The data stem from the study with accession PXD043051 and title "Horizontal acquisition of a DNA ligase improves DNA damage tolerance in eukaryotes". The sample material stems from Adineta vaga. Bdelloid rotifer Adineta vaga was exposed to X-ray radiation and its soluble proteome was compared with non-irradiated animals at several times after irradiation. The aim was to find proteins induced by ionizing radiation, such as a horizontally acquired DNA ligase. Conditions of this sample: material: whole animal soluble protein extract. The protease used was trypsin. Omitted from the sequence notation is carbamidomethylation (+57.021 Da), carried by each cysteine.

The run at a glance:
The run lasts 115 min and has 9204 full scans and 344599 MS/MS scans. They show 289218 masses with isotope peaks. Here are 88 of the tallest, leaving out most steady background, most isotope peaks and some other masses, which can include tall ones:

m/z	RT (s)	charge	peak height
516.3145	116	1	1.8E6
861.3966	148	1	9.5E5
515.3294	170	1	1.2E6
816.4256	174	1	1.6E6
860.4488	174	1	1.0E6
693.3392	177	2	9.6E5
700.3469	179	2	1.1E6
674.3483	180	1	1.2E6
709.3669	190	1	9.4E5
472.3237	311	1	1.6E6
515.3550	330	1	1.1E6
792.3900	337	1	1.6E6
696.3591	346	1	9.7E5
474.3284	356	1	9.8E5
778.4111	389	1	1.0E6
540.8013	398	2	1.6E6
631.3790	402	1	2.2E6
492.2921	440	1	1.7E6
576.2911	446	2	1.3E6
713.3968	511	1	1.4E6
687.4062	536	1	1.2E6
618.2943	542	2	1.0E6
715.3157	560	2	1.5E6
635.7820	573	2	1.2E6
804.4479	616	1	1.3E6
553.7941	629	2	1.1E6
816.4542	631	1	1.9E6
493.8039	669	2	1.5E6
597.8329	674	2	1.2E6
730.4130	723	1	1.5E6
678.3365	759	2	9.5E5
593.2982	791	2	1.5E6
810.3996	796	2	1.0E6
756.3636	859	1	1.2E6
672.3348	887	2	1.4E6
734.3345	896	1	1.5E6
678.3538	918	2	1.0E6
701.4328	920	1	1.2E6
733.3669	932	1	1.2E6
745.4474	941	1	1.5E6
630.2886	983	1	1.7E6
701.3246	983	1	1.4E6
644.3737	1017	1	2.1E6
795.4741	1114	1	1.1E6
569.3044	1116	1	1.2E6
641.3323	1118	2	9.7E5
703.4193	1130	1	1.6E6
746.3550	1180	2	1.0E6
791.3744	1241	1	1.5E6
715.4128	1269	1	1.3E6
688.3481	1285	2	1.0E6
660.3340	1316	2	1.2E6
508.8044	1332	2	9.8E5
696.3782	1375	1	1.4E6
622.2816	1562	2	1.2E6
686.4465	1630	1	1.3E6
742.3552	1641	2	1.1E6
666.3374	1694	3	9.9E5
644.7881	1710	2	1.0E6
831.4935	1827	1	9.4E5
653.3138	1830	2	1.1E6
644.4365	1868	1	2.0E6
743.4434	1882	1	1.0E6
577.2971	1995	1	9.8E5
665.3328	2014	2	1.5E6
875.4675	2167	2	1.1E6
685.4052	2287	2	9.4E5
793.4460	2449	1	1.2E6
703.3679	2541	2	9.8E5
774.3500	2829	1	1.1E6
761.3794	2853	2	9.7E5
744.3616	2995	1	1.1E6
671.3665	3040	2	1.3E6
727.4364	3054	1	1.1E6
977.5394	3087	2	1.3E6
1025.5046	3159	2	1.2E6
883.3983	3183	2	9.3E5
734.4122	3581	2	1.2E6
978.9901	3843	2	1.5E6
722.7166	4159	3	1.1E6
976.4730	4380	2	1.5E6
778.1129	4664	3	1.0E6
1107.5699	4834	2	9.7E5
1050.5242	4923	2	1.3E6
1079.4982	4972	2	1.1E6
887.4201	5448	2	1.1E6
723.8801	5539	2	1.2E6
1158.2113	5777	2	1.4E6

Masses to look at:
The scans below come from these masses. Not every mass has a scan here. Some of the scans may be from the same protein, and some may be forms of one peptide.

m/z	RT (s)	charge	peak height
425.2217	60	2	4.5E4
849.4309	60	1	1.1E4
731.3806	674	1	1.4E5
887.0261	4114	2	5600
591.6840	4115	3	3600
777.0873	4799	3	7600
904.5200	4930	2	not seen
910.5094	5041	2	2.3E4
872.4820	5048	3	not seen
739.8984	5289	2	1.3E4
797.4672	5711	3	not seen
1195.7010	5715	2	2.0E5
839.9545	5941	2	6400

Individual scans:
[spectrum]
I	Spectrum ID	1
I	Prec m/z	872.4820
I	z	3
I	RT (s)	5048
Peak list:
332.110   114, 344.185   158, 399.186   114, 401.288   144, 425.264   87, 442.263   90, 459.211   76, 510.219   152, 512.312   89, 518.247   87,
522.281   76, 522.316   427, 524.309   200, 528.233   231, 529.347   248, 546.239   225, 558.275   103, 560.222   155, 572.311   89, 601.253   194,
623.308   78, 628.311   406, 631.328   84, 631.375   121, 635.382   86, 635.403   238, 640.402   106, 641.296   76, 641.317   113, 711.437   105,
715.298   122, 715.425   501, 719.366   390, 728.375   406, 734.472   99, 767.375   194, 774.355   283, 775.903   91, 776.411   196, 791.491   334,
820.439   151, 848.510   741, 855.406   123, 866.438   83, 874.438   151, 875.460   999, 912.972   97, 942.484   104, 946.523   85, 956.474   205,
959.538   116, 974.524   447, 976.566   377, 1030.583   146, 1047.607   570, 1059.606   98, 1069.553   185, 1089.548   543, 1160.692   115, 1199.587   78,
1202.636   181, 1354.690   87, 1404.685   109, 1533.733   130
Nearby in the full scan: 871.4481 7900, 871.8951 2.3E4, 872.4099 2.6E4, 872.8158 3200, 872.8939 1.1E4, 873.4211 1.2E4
Peptide: NDEELNKLLEGVTIAQGGVLPHIR
Assignment confidence: 99%
Source protein: a variant or close relative of Histone H2A (H2Abd1, B5LNF8, Adineta vaga)
Peak assignments: 425.264 is y3 | 522.316 is y4 | 524.309 is y10(2+) | 601.253 is b5 | 628.311 is b11(2+) | 631.375 is y12(2+) | 635.403 is y5 | 715.298 is b6 | 719.366 is b13-H2O(2+) | 728.375 is b13(2+) | 734.472 is y6 | 775.903 is b14-H2O(2+) | 776.411 is b14-NH3(2+) | 791.491 is y7 | 820.439 is b15(2+) | 848.510 is y8 | 875.460 is b16-H2O(2+) | 912.972 is b17(2+) | 956.474 is b8 | 959.538 is y9-NH3 | 976.566 is y9 | 1030.583 is y10-NH3 | 1047.607 is y10 | 1069.553 is b9 | 1160.692 is y11 | 1354.690 is b12

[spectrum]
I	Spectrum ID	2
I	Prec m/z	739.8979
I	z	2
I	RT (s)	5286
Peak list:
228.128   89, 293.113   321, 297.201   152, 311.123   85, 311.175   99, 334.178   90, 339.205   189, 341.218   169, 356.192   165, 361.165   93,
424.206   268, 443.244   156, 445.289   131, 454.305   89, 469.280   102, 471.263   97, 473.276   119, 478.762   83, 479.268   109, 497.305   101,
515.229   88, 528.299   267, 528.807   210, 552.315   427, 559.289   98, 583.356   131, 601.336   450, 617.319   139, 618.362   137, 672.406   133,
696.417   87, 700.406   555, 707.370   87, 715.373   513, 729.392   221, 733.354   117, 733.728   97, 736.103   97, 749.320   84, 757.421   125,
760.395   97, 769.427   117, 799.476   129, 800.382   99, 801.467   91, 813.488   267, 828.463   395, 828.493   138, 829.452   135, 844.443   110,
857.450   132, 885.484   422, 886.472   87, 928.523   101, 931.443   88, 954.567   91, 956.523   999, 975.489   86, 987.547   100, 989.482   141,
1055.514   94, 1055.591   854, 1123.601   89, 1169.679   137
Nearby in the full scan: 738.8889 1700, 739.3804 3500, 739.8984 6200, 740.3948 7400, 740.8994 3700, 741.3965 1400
Peptide: VGAGAPVYLGAVLEY
Assignment confidence: 99%
Source protein: Histone H2A (H2Abd1, B5LNF8, Adineta vaga)
Peak assignments: 293.113 is y2-H2O | 311.123 is y2 | 334.178 is internal YLG | 341.218 is internal LGAV | 356.192 is b5 | 424.206 is y3 | 473.276 is internal PVYL | 552.315 is b7 | 601.336 is internal PVYLGA | 715.373 is b8 | 828.463 is b9 | 885.484 is b10 | 928.523 is a11 | 956.523 is b11 | 1055.591 is b12 | 1123.601 is y10

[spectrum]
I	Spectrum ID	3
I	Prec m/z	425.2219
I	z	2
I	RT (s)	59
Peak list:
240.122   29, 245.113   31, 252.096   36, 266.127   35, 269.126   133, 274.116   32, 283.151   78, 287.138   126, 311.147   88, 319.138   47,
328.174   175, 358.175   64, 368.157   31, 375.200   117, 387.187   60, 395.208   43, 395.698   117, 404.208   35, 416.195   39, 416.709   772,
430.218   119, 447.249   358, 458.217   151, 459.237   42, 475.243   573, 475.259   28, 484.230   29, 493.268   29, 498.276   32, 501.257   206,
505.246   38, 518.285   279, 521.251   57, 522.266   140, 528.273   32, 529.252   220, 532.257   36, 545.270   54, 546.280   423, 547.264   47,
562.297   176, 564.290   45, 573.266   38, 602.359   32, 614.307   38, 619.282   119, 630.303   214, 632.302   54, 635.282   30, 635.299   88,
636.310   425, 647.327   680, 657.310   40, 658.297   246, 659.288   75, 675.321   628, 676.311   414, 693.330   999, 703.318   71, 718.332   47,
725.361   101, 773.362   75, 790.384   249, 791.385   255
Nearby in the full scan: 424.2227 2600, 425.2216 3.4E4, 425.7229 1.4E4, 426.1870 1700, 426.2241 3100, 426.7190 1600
Peptide: RGNFAER
Assignment confidence: 98%
Source protein: a variant or close relative of Histone H2A (H2Abd1, B5LNF8, Adineta vaga)
Peak assignments: 287.138 is y2-NH3 | 311.147 is b3-NH3 | 319.138 is internal GNF | 328.174 is b3 | 358.175 is y3-NH3 | 375.200 is y3 | 416.709 is precursor-NH3(2+) | 447.249 is a4 | 458.217 is b4-NH3 | 475.243 is b4 | 505.246 is y4-NH3 | 518.285 is a5 | 522.266 is y4 | 528.273 is b5-H2O | 529.252 is b5-NH3 | 546.280 is b5 | 619.282 is y5-NH3 | 636.310 is y5 | 647.327 is a6 | 657.310 is b6-H2O | 658.297 is b6-NH3 | 675.321 is b6 | 676.311 is y6-NH3 | 693.330 is y6

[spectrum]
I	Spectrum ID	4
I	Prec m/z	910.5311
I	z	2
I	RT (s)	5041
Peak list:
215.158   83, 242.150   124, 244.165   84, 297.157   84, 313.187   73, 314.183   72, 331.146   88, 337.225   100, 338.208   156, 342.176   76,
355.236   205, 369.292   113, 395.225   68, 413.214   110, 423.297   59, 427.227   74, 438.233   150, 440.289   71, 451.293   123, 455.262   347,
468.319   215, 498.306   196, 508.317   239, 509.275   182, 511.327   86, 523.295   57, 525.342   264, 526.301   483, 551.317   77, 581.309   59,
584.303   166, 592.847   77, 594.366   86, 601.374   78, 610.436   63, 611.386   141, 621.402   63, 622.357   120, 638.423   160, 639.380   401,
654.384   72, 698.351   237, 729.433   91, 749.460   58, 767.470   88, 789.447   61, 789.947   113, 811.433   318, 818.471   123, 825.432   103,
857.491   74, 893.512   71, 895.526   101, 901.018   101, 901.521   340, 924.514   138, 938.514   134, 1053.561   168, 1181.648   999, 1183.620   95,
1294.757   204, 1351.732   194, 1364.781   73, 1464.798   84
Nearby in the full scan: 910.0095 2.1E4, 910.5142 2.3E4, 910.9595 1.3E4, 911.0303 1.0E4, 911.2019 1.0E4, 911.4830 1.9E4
Peptide: IAQGGVLPNIQQMLLPK
Assignment confidence: 98%
Source protein: a variant or close relative of Histone H2A (H2Abd1, B5LNF8, Adineta vaga)
Peak assignments: 244.165 is y2 | 313.187 is b3 | 342.176 is internal QGGV | 427.227 is b5 | 498.306 is a6 | 509.275 is b6-NH3 | 526.301 is b6 | 601.374 is y5 | 611.386 is a7 | 622.357 is b7-NH3 | 639.380 is b7 | 729.433 is y6 | 818.471 is y15(2+) | 857.491 is y7 | 901.521 is precursor-H2O(2+) | 1294.757 is y11
Apparently also in the isolation window: QILLGIQELLNEPNPK, charge 2, m/z 910.02; its peaks: 242.150 is b2 | 355.236 is b3 | 455.262 is y4 | 468.319 is b4 | 525.342 is b5 | 584.303 is y5 | 638.423 is b6 | 698.351 is y6 | 811.433 is y7 | 895.526 is b8 | 924.514 is y8 | 1053.561 is y9 | 1364.781 is b12 | 1464.798 is y13

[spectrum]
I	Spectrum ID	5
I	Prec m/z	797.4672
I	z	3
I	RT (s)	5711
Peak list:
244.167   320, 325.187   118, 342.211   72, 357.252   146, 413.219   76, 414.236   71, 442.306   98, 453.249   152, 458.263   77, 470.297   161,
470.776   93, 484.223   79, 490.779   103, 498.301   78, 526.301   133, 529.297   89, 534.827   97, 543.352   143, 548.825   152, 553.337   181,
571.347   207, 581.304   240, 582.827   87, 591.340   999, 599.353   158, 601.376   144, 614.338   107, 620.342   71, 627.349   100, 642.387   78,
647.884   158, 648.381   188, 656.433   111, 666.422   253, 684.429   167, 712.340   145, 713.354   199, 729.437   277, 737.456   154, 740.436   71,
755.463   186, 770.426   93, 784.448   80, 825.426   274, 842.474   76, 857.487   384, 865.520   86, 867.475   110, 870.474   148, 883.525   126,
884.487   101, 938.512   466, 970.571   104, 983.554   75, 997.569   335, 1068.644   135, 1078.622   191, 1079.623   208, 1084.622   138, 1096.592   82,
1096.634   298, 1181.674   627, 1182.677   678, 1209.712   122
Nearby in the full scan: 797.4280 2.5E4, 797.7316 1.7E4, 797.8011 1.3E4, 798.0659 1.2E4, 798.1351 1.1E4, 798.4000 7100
Relative to scan 4, this peptide measures about 570.33 Da heavier. Shared peaks include that scan's y2, y5, y6 and y7. Moved by the same mass: scan 4's b3 to 883.525 (b9 here), b5 to 997.569 (b11 here), b6 to 1096.634 (b12 here), b7 to 1209.712 (b13 here).
Peptide: LLSGVTIAQGGVLPNIQQMLLPK
Assignment confidence: 99%
Source protein: a variant or close relative of Histone H2A (H2Abd1, B5LNF8, Adineta vaga)
Peak assignments: 244.167 is y2 | 325.187 is internal LPN | 357.252 is y3 | 414.236 is internal TIAQ | 442.306 is a5 | 453.249 is internal PNIQ | 470.297 is b5 | 543.352 is a6 | 553.337 is b6-H2O | 571.347 is b6 | 581.304 is internal PNIQQ | 582.827 is y10-NH3(2+) | 591.340 is y10(2+) | 601.376 is y5 | 647.884 is y11(2+) | 648.381 is y11(2+)+i | 656.433 is a7 | 666.422 is b7-H2O | 684.429 is b7 | 729.437 is y6 | 737.456 is b8-H2O | 755.463 is b8 | 857.487 is y7 | 865.520 is b9-H2O | 883.525 is b9 | 970.571 is y8 | 997.569 is b11 | 1068.644 is a12 | 1078.622 is b12-H2O | 1079.623 is b12-NH3 | 1084.622 is y9 | 1096.634 is b12 | 1181.674 is y10 | 1182.677 is y10+i | 1209.712 is b13

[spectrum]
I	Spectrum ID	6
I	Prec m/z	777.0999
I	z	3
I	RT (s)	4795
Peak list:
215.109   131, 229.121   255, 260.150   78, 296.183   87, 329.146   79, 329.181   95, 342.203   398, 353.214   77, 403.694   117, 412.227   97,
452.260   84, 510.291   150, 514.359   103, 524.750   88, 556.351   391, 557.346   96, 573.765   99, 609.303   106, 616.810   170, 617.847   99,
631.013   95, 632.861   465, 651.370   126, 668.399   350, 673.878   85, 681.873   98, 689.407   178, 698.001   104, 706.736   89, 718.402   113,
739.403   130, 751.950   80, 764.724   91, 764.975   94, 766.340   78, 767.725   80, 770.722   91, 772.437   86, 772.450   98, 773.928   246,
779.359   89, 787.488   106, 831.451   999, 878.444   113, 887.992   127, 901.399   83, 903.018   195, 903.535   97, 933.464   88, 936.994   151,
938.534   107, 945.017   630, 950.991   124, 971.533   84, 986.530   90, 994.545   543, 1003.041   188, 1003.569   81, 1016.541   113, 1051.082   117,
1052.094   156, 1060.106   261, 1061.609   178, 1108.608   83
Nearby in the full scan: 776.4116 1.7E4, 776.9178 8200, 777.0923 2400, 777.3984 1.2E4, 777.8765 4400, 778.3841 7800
Peptide: LDIVNIDLAQNHNSILPALQK
Assignment confidence: 99%
Source protein: Thioester reductase (TE) domain-containing protein (EDS130_LOCUS41608, A0A815RXK7, Adineta ricciae)
Peak assignments: 229.121 is b2 | 342.203 is b3 | 556.351 is y5 | 617.847 is y11(2+) | 651.370 is b6-NH3 | 668.399 is b6 | 681.873 is y12(2+) | 739.403 is y20(3+) | 773.928 is y14(2+) | 831.451 is y15(2+) | 887.992 is y16(2+) | 945.017 is y17(2+) | 971.533 is b18(2+) | 994.545 is y18(2+) | 1051.082 is y19(2+) | 1108.608 is y20(2+)

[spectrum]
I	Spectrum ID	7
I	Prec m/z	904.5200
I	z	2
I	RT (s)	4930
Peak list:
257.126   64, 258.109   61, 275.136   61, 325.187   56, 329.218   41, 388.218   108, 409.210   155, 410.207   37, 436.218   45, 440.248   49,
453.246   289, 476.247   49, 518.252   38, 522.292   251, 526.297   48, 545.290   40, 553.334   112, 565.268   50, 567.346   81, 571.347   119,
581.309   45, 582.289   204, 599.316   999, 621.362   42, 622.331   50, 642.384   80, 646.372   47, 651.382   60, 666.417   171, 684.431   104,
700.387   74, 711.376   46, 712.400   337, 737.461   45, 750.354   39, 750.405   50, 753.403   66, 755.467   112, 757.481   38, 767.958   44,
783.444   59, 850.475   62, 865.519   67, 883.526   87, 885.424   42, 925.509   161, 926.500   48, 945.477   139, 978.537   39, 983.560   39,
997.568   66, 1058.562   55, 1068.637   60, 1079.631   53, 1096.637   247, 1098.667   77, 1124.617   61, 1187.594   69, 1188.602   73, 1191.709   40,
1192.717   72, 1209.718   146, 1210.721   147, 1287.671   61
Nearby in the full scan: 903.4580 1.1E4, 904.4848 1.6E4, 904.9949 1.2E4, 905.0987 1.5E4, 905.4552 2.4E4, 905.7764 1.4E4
Compared with scan 5, the neutral mass is about 582.35 Da lighter. Shared peaks include scan 5's b6, b7, b8, b9, b11, b12 and b13. Moved by the same mass: scan 5's y7 to 275.136 (y2 here), y8 to 388.218 (y3 here), y10 to 599.316 (y5 here).
Peptide: LLSGVTIAQGGVLPNIQQ
Assignment confidence: 99%
Source protein: a variant or close relative of Histone H2A (H2Abd1, B5LNF8, Adineta vaga)
Peak assignments: 257.126 is y2-H2O | 258.109 is y2-NH3 | 275.136 is y2 | 325.187 is internal LPN | 388.218 is y3 | 453.246 is internal PNIQ | 553.334 is b6-H2O | 571.347 is b6 | 582.289 is y5-NH3 | 599.316 is y5 | 666.417 is b7-H2O | 684.431 is b7 | 712.400 is y6 | 737.461 is b8-H2O | 755.467 is b8 | 865.519 is b9-H2O | 883.526 is b9 | 925.509 is y9 | 997.568 is b11 | 1068.637 is a12 | 1096.637 is b12 | 1124.617 is y11 | 1191.709 is b13-H2O | 1209.718 is b13 | 1210.721 is b13+i

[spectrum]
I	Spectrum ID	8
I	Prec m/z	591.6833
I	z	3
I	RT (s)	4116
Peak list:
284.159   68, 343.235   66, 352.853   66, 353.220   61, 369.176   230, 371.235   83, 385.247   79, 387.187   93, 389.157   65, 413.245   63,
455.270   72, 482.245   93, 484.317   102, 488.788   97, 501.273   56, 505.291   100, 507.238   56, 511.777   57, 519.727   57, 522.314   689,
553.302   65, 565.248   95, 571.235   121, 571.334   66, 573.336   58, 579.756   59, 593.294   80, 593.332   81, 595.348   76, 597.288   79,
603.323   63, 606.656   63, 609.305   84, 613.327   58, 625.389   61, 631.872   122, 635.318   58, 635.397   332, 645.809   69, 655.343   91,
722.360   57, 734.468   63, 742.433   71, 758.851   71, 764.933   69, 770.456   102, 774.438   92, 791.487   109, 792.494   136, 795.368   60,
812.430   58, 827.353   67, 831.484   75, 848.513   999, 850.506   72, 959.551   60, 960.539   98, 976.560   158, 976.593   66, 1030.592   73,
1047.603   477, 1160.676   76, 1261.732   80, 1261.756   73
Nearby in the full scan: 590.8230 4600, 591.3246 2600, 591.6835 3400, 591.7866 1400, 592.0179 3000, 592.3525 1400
Compared with scan 1, this peptide measures about 842.40 Da lighter. Shared peaks include that scan's y4, y5, y6, y7, y8, y9, y10 and y11.
Peptide: LLEGVTIAQGGVLPHIR
Assignment confidence: 99%
Source protein: a variant or close relative of Histone H2A (H2Abd1, B5LNF8, Adineta vaga)
Peak assignments: 385.247 is a4 | 387.187 is internal EGVT | 413.245 is b4 | 488.788 is y9(2+) | 505.291 is y4-NH3 | 522.314 is y4 | 595.348 is b6-H2O | 635.397 is y5 | 734.468 is y6 | 764.933 is y15-H2O(2+) | 791.487 is y7 | 831.484 is y8-NH3 | 848.513 is y8 | 959.551 is y9-NH3 | 976.560 is y9 | 1030.592 is y10-NH3 | 1047.603 is y10 | 1160.676 is y11 | 1261.732 is y12

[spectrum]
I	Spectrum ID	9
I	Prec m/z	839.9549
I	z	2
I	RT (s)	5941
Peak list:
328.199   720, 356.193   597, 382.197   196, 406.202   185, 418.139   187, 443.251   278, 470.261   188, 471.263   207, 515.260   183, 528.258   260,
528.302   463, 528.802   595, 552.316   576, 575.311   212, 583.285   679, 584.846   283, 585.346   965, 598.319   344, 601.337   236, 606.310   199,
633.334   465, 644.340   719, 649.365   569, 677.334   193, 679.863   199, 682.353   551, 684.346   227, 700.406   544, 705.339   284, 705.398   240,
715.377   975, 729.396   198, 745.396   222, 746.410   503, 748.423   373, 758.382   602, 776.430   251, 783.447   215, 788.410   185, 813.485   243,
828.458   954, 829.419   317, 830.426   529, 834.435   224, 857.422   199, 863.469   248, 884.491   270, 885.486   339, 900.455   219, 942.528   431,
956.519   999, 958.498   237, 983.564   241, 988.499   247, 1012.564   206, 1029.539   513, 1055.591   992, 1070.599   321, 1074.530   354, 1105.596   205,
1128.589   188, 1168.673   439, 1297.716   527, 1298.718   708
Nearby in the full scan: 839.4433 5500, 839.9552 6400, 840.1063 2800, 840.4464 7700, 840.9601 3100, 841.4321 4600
Against scan 2, this peptide measures about 200.11 Da heavier. Shared peaks include that scan's b5, b7, b8, b9, b10, b11 and b12.
Peptide: VGAGAPVYLGAVLEYLS
Assignment confidence: 99%
Source protein: Histone H2A (H2Abd1, B5LNF8, Adineta vaga)
Peak assignments: 328.199 is a5 | 356.193 is b5 | 382.197 is y3 | 552.316 is b7 | 601.337 is internal PVYLGA | 606.310 is y5-H2O | 715.377 is b8 | 828.458 is b9 | 885.486 is b10 | 956.519 is b11 | 1055.591 is b12 | 1168.673 is b13 | 1297.716 is b14 | 1298.718 is b14+i

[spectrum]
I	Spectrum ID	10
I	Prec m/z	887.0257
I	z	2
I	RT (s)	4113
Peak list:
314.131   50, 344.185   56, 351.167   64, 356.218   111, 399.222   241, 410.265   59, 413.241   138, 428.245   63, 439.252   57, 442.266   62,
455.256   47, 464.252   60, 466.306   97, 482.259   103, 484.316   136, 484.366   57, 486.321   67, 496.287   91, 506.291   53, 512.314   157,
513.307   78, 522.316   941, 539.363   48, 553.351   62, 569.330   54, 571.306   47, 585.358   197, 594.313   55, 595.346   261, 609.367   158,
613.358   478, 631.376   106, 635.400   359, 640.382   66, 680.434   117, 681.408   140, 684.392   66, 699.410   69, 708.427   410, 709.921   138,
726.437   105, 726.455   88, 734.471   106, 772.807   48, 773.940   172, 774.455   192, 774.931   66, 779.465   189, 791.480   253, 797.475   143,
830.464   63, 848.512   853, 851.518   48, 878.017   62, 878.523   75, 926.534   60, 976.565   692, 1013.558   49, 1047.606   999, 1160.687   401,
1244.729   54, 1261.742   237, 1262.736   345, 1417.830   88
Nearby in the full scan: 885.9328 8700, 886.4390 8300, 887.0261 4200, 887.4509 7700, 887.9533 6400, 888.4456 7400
Same neutral mass as scan 8, in a different charge state and at about the same time. The peaks in common include that scan's y5, y6, y7, y8, y9, y10, y11 and y12.
Peptide: LLEGVTIAQGGVLPHIR
Assignment confidence: 99%
Source protein: a variant or close relative of Histone H2A (H2Abd1, B5LNF8, Adineta vaga)
Peak assignments: 356.218 is b3 | 399.222 is internal LEGV | 413.241 is b4 | 484.316 is a5 | 512.314 is b5 | 522.316 is y4 | 585.358 is a6 | 595.346 is b6-H2O | 613.358 is b6 | 631.376 is y12(2+) | 635.400 is y5 | 708.427 is b7-H2O | 726.437 is b7 | 734.471 is y6 | 773.940 is y15(2+) | 774.455 is y7-NH3 | 779.465 is b8-H2O | 791.480 is y7 | 797.475 is b8 | 848.512 is y8 | 878.017 is precursor-H2O(2+) | 878.523 is precursor-NH3(2+) | 976.565 is y9 | 1047.606 is y10 | 1160.687 is y11 | 1244.729 is y12-NH3 | 1261.742 is y12 | 1262.736 is y12+i | 1417.830 is y14

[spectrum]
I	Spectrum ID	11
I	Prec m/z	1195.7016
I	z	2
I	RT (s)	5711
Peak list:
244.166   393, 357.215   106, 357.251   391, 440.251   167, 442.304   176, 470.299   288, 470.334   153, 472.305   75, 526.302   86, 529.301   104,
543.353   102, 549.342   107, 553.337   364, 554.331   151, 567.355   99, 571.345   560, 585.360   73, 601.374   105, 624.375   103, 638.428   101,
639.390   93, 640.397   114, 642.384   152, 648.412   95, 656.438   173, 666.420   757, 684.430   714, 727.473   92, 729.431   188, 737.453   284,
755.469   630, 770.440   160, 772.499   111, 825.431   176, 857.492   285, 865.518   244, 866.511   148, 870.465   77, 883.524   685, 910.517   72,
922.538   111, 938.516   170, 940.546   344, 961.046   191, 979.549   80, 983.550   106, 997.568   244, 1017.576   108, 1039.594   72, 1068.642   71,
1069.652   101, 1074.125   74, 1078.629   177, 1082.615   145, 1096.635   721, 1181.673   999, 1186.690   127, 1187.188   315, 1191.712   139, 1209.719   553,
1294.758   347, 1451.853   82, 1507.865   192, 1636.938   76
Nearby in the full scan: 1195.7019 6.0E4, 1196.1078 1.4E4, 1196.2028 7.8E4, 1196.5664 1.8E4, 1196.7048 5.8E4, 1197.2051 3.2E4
The same neutral mass as scan 5, at another charge and at about the same time. Shared peaks include scan 5's b12, b13, y2, y3, y5, y6, y7 and y10.
Peptide: LLSGVTIAQGGVLPNIQQMLLPK
Assignment confidence: 99%
Source protein: a variant or close relative of Histone H2A (H2Abd1, B5LNF8, Adineta vaga)
Peak assignments: 244.166 is y2 | 357.215 is internal LSGV | 357.251 is y3 | 442.304 is a5 | 470.299 is b5 | 470.334 is y4 | 543.353 is a6 | 553.337 is b6-H2O | 571.345 is b6 | 601.374 is y5 | 656.438 is a7 | 666.420 is b7-H2O | 684.430 is b7 | 727.473 is a8 | 729.431 is y6 | 737.453 is b8-H2O | 755.469 is b8 | 857.492 is y7 | 865.518 is b9-H2O | 883.524 is b9 | 922.538 is b10-H2O | 940.546 is b10 | 961.046 is y18(2+) | 979.549 is b11-H2O | 997.568 is b11 | 1068.642 is a12 | 1078.629 is b12-H2O | 1082.615 is y21(2+) | 1096.635 is b12 | 1181.673 is y10 | 1186.690 is precursor-H2O(2+) | 1187.188 is precursor-NH3(2+) | 1191.712 is b13-H2O | 1209.719 is b13 | 1294.758 is y11 | 1507.865 is y14

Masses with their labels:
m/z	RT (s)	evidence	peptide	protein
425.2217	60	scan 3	RGNFAER	a variant or close relative of H2Abd1
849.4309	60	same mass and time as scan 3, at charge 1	RGNFAER	a variant or close relative of H2Abd1
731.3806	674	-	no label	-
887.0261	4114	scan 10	LLEGVTIAQGGVLPHIR	a variant or close relative of H2Abd1
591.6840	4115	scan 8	LLEGVTIAQGGVLPHIR	a variant or close relative of H2Abd1
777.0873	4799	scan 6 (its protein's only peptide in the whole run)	LDIVNIDLAQNHNSILPALQK	Thioester reductase (TE) domain-containing protein (A0A815RXK7) (rests on one peptide)
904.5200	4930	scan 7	LLSGVTIAQGGVLPNIQQ	a variant or close relative of H2Abd1
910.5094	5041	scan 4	IAQGGVLPNIQQMLLPK	a variant or close relative of H2Abd1
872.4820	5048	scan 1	NDEELNKLLEGVTIAQGGVLPHIR	a variant or close relative of H2Abd1
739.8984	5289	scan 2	VGAGAPVYLGAVLEY	H2Abd1
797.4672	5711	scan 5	LLSGVTIAQGGVLPNIQQMLLPK	a variant or close relative of H2Abd1
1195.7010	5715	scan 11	LLSGVTIAQGGVLPNIQQMLLPK	a variant or close relative of H2Abd1
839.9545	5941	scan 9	VGAGAPVYLGAVLEYLS	H2Abd1

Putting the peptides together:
- Scans 1, 2, 3, 4, 5, 7, 8, 9, 10 and 11: 8 peptides of Histone H2A (H2Abd1, B5LNF8, Adineta vaga) or of its close relatives.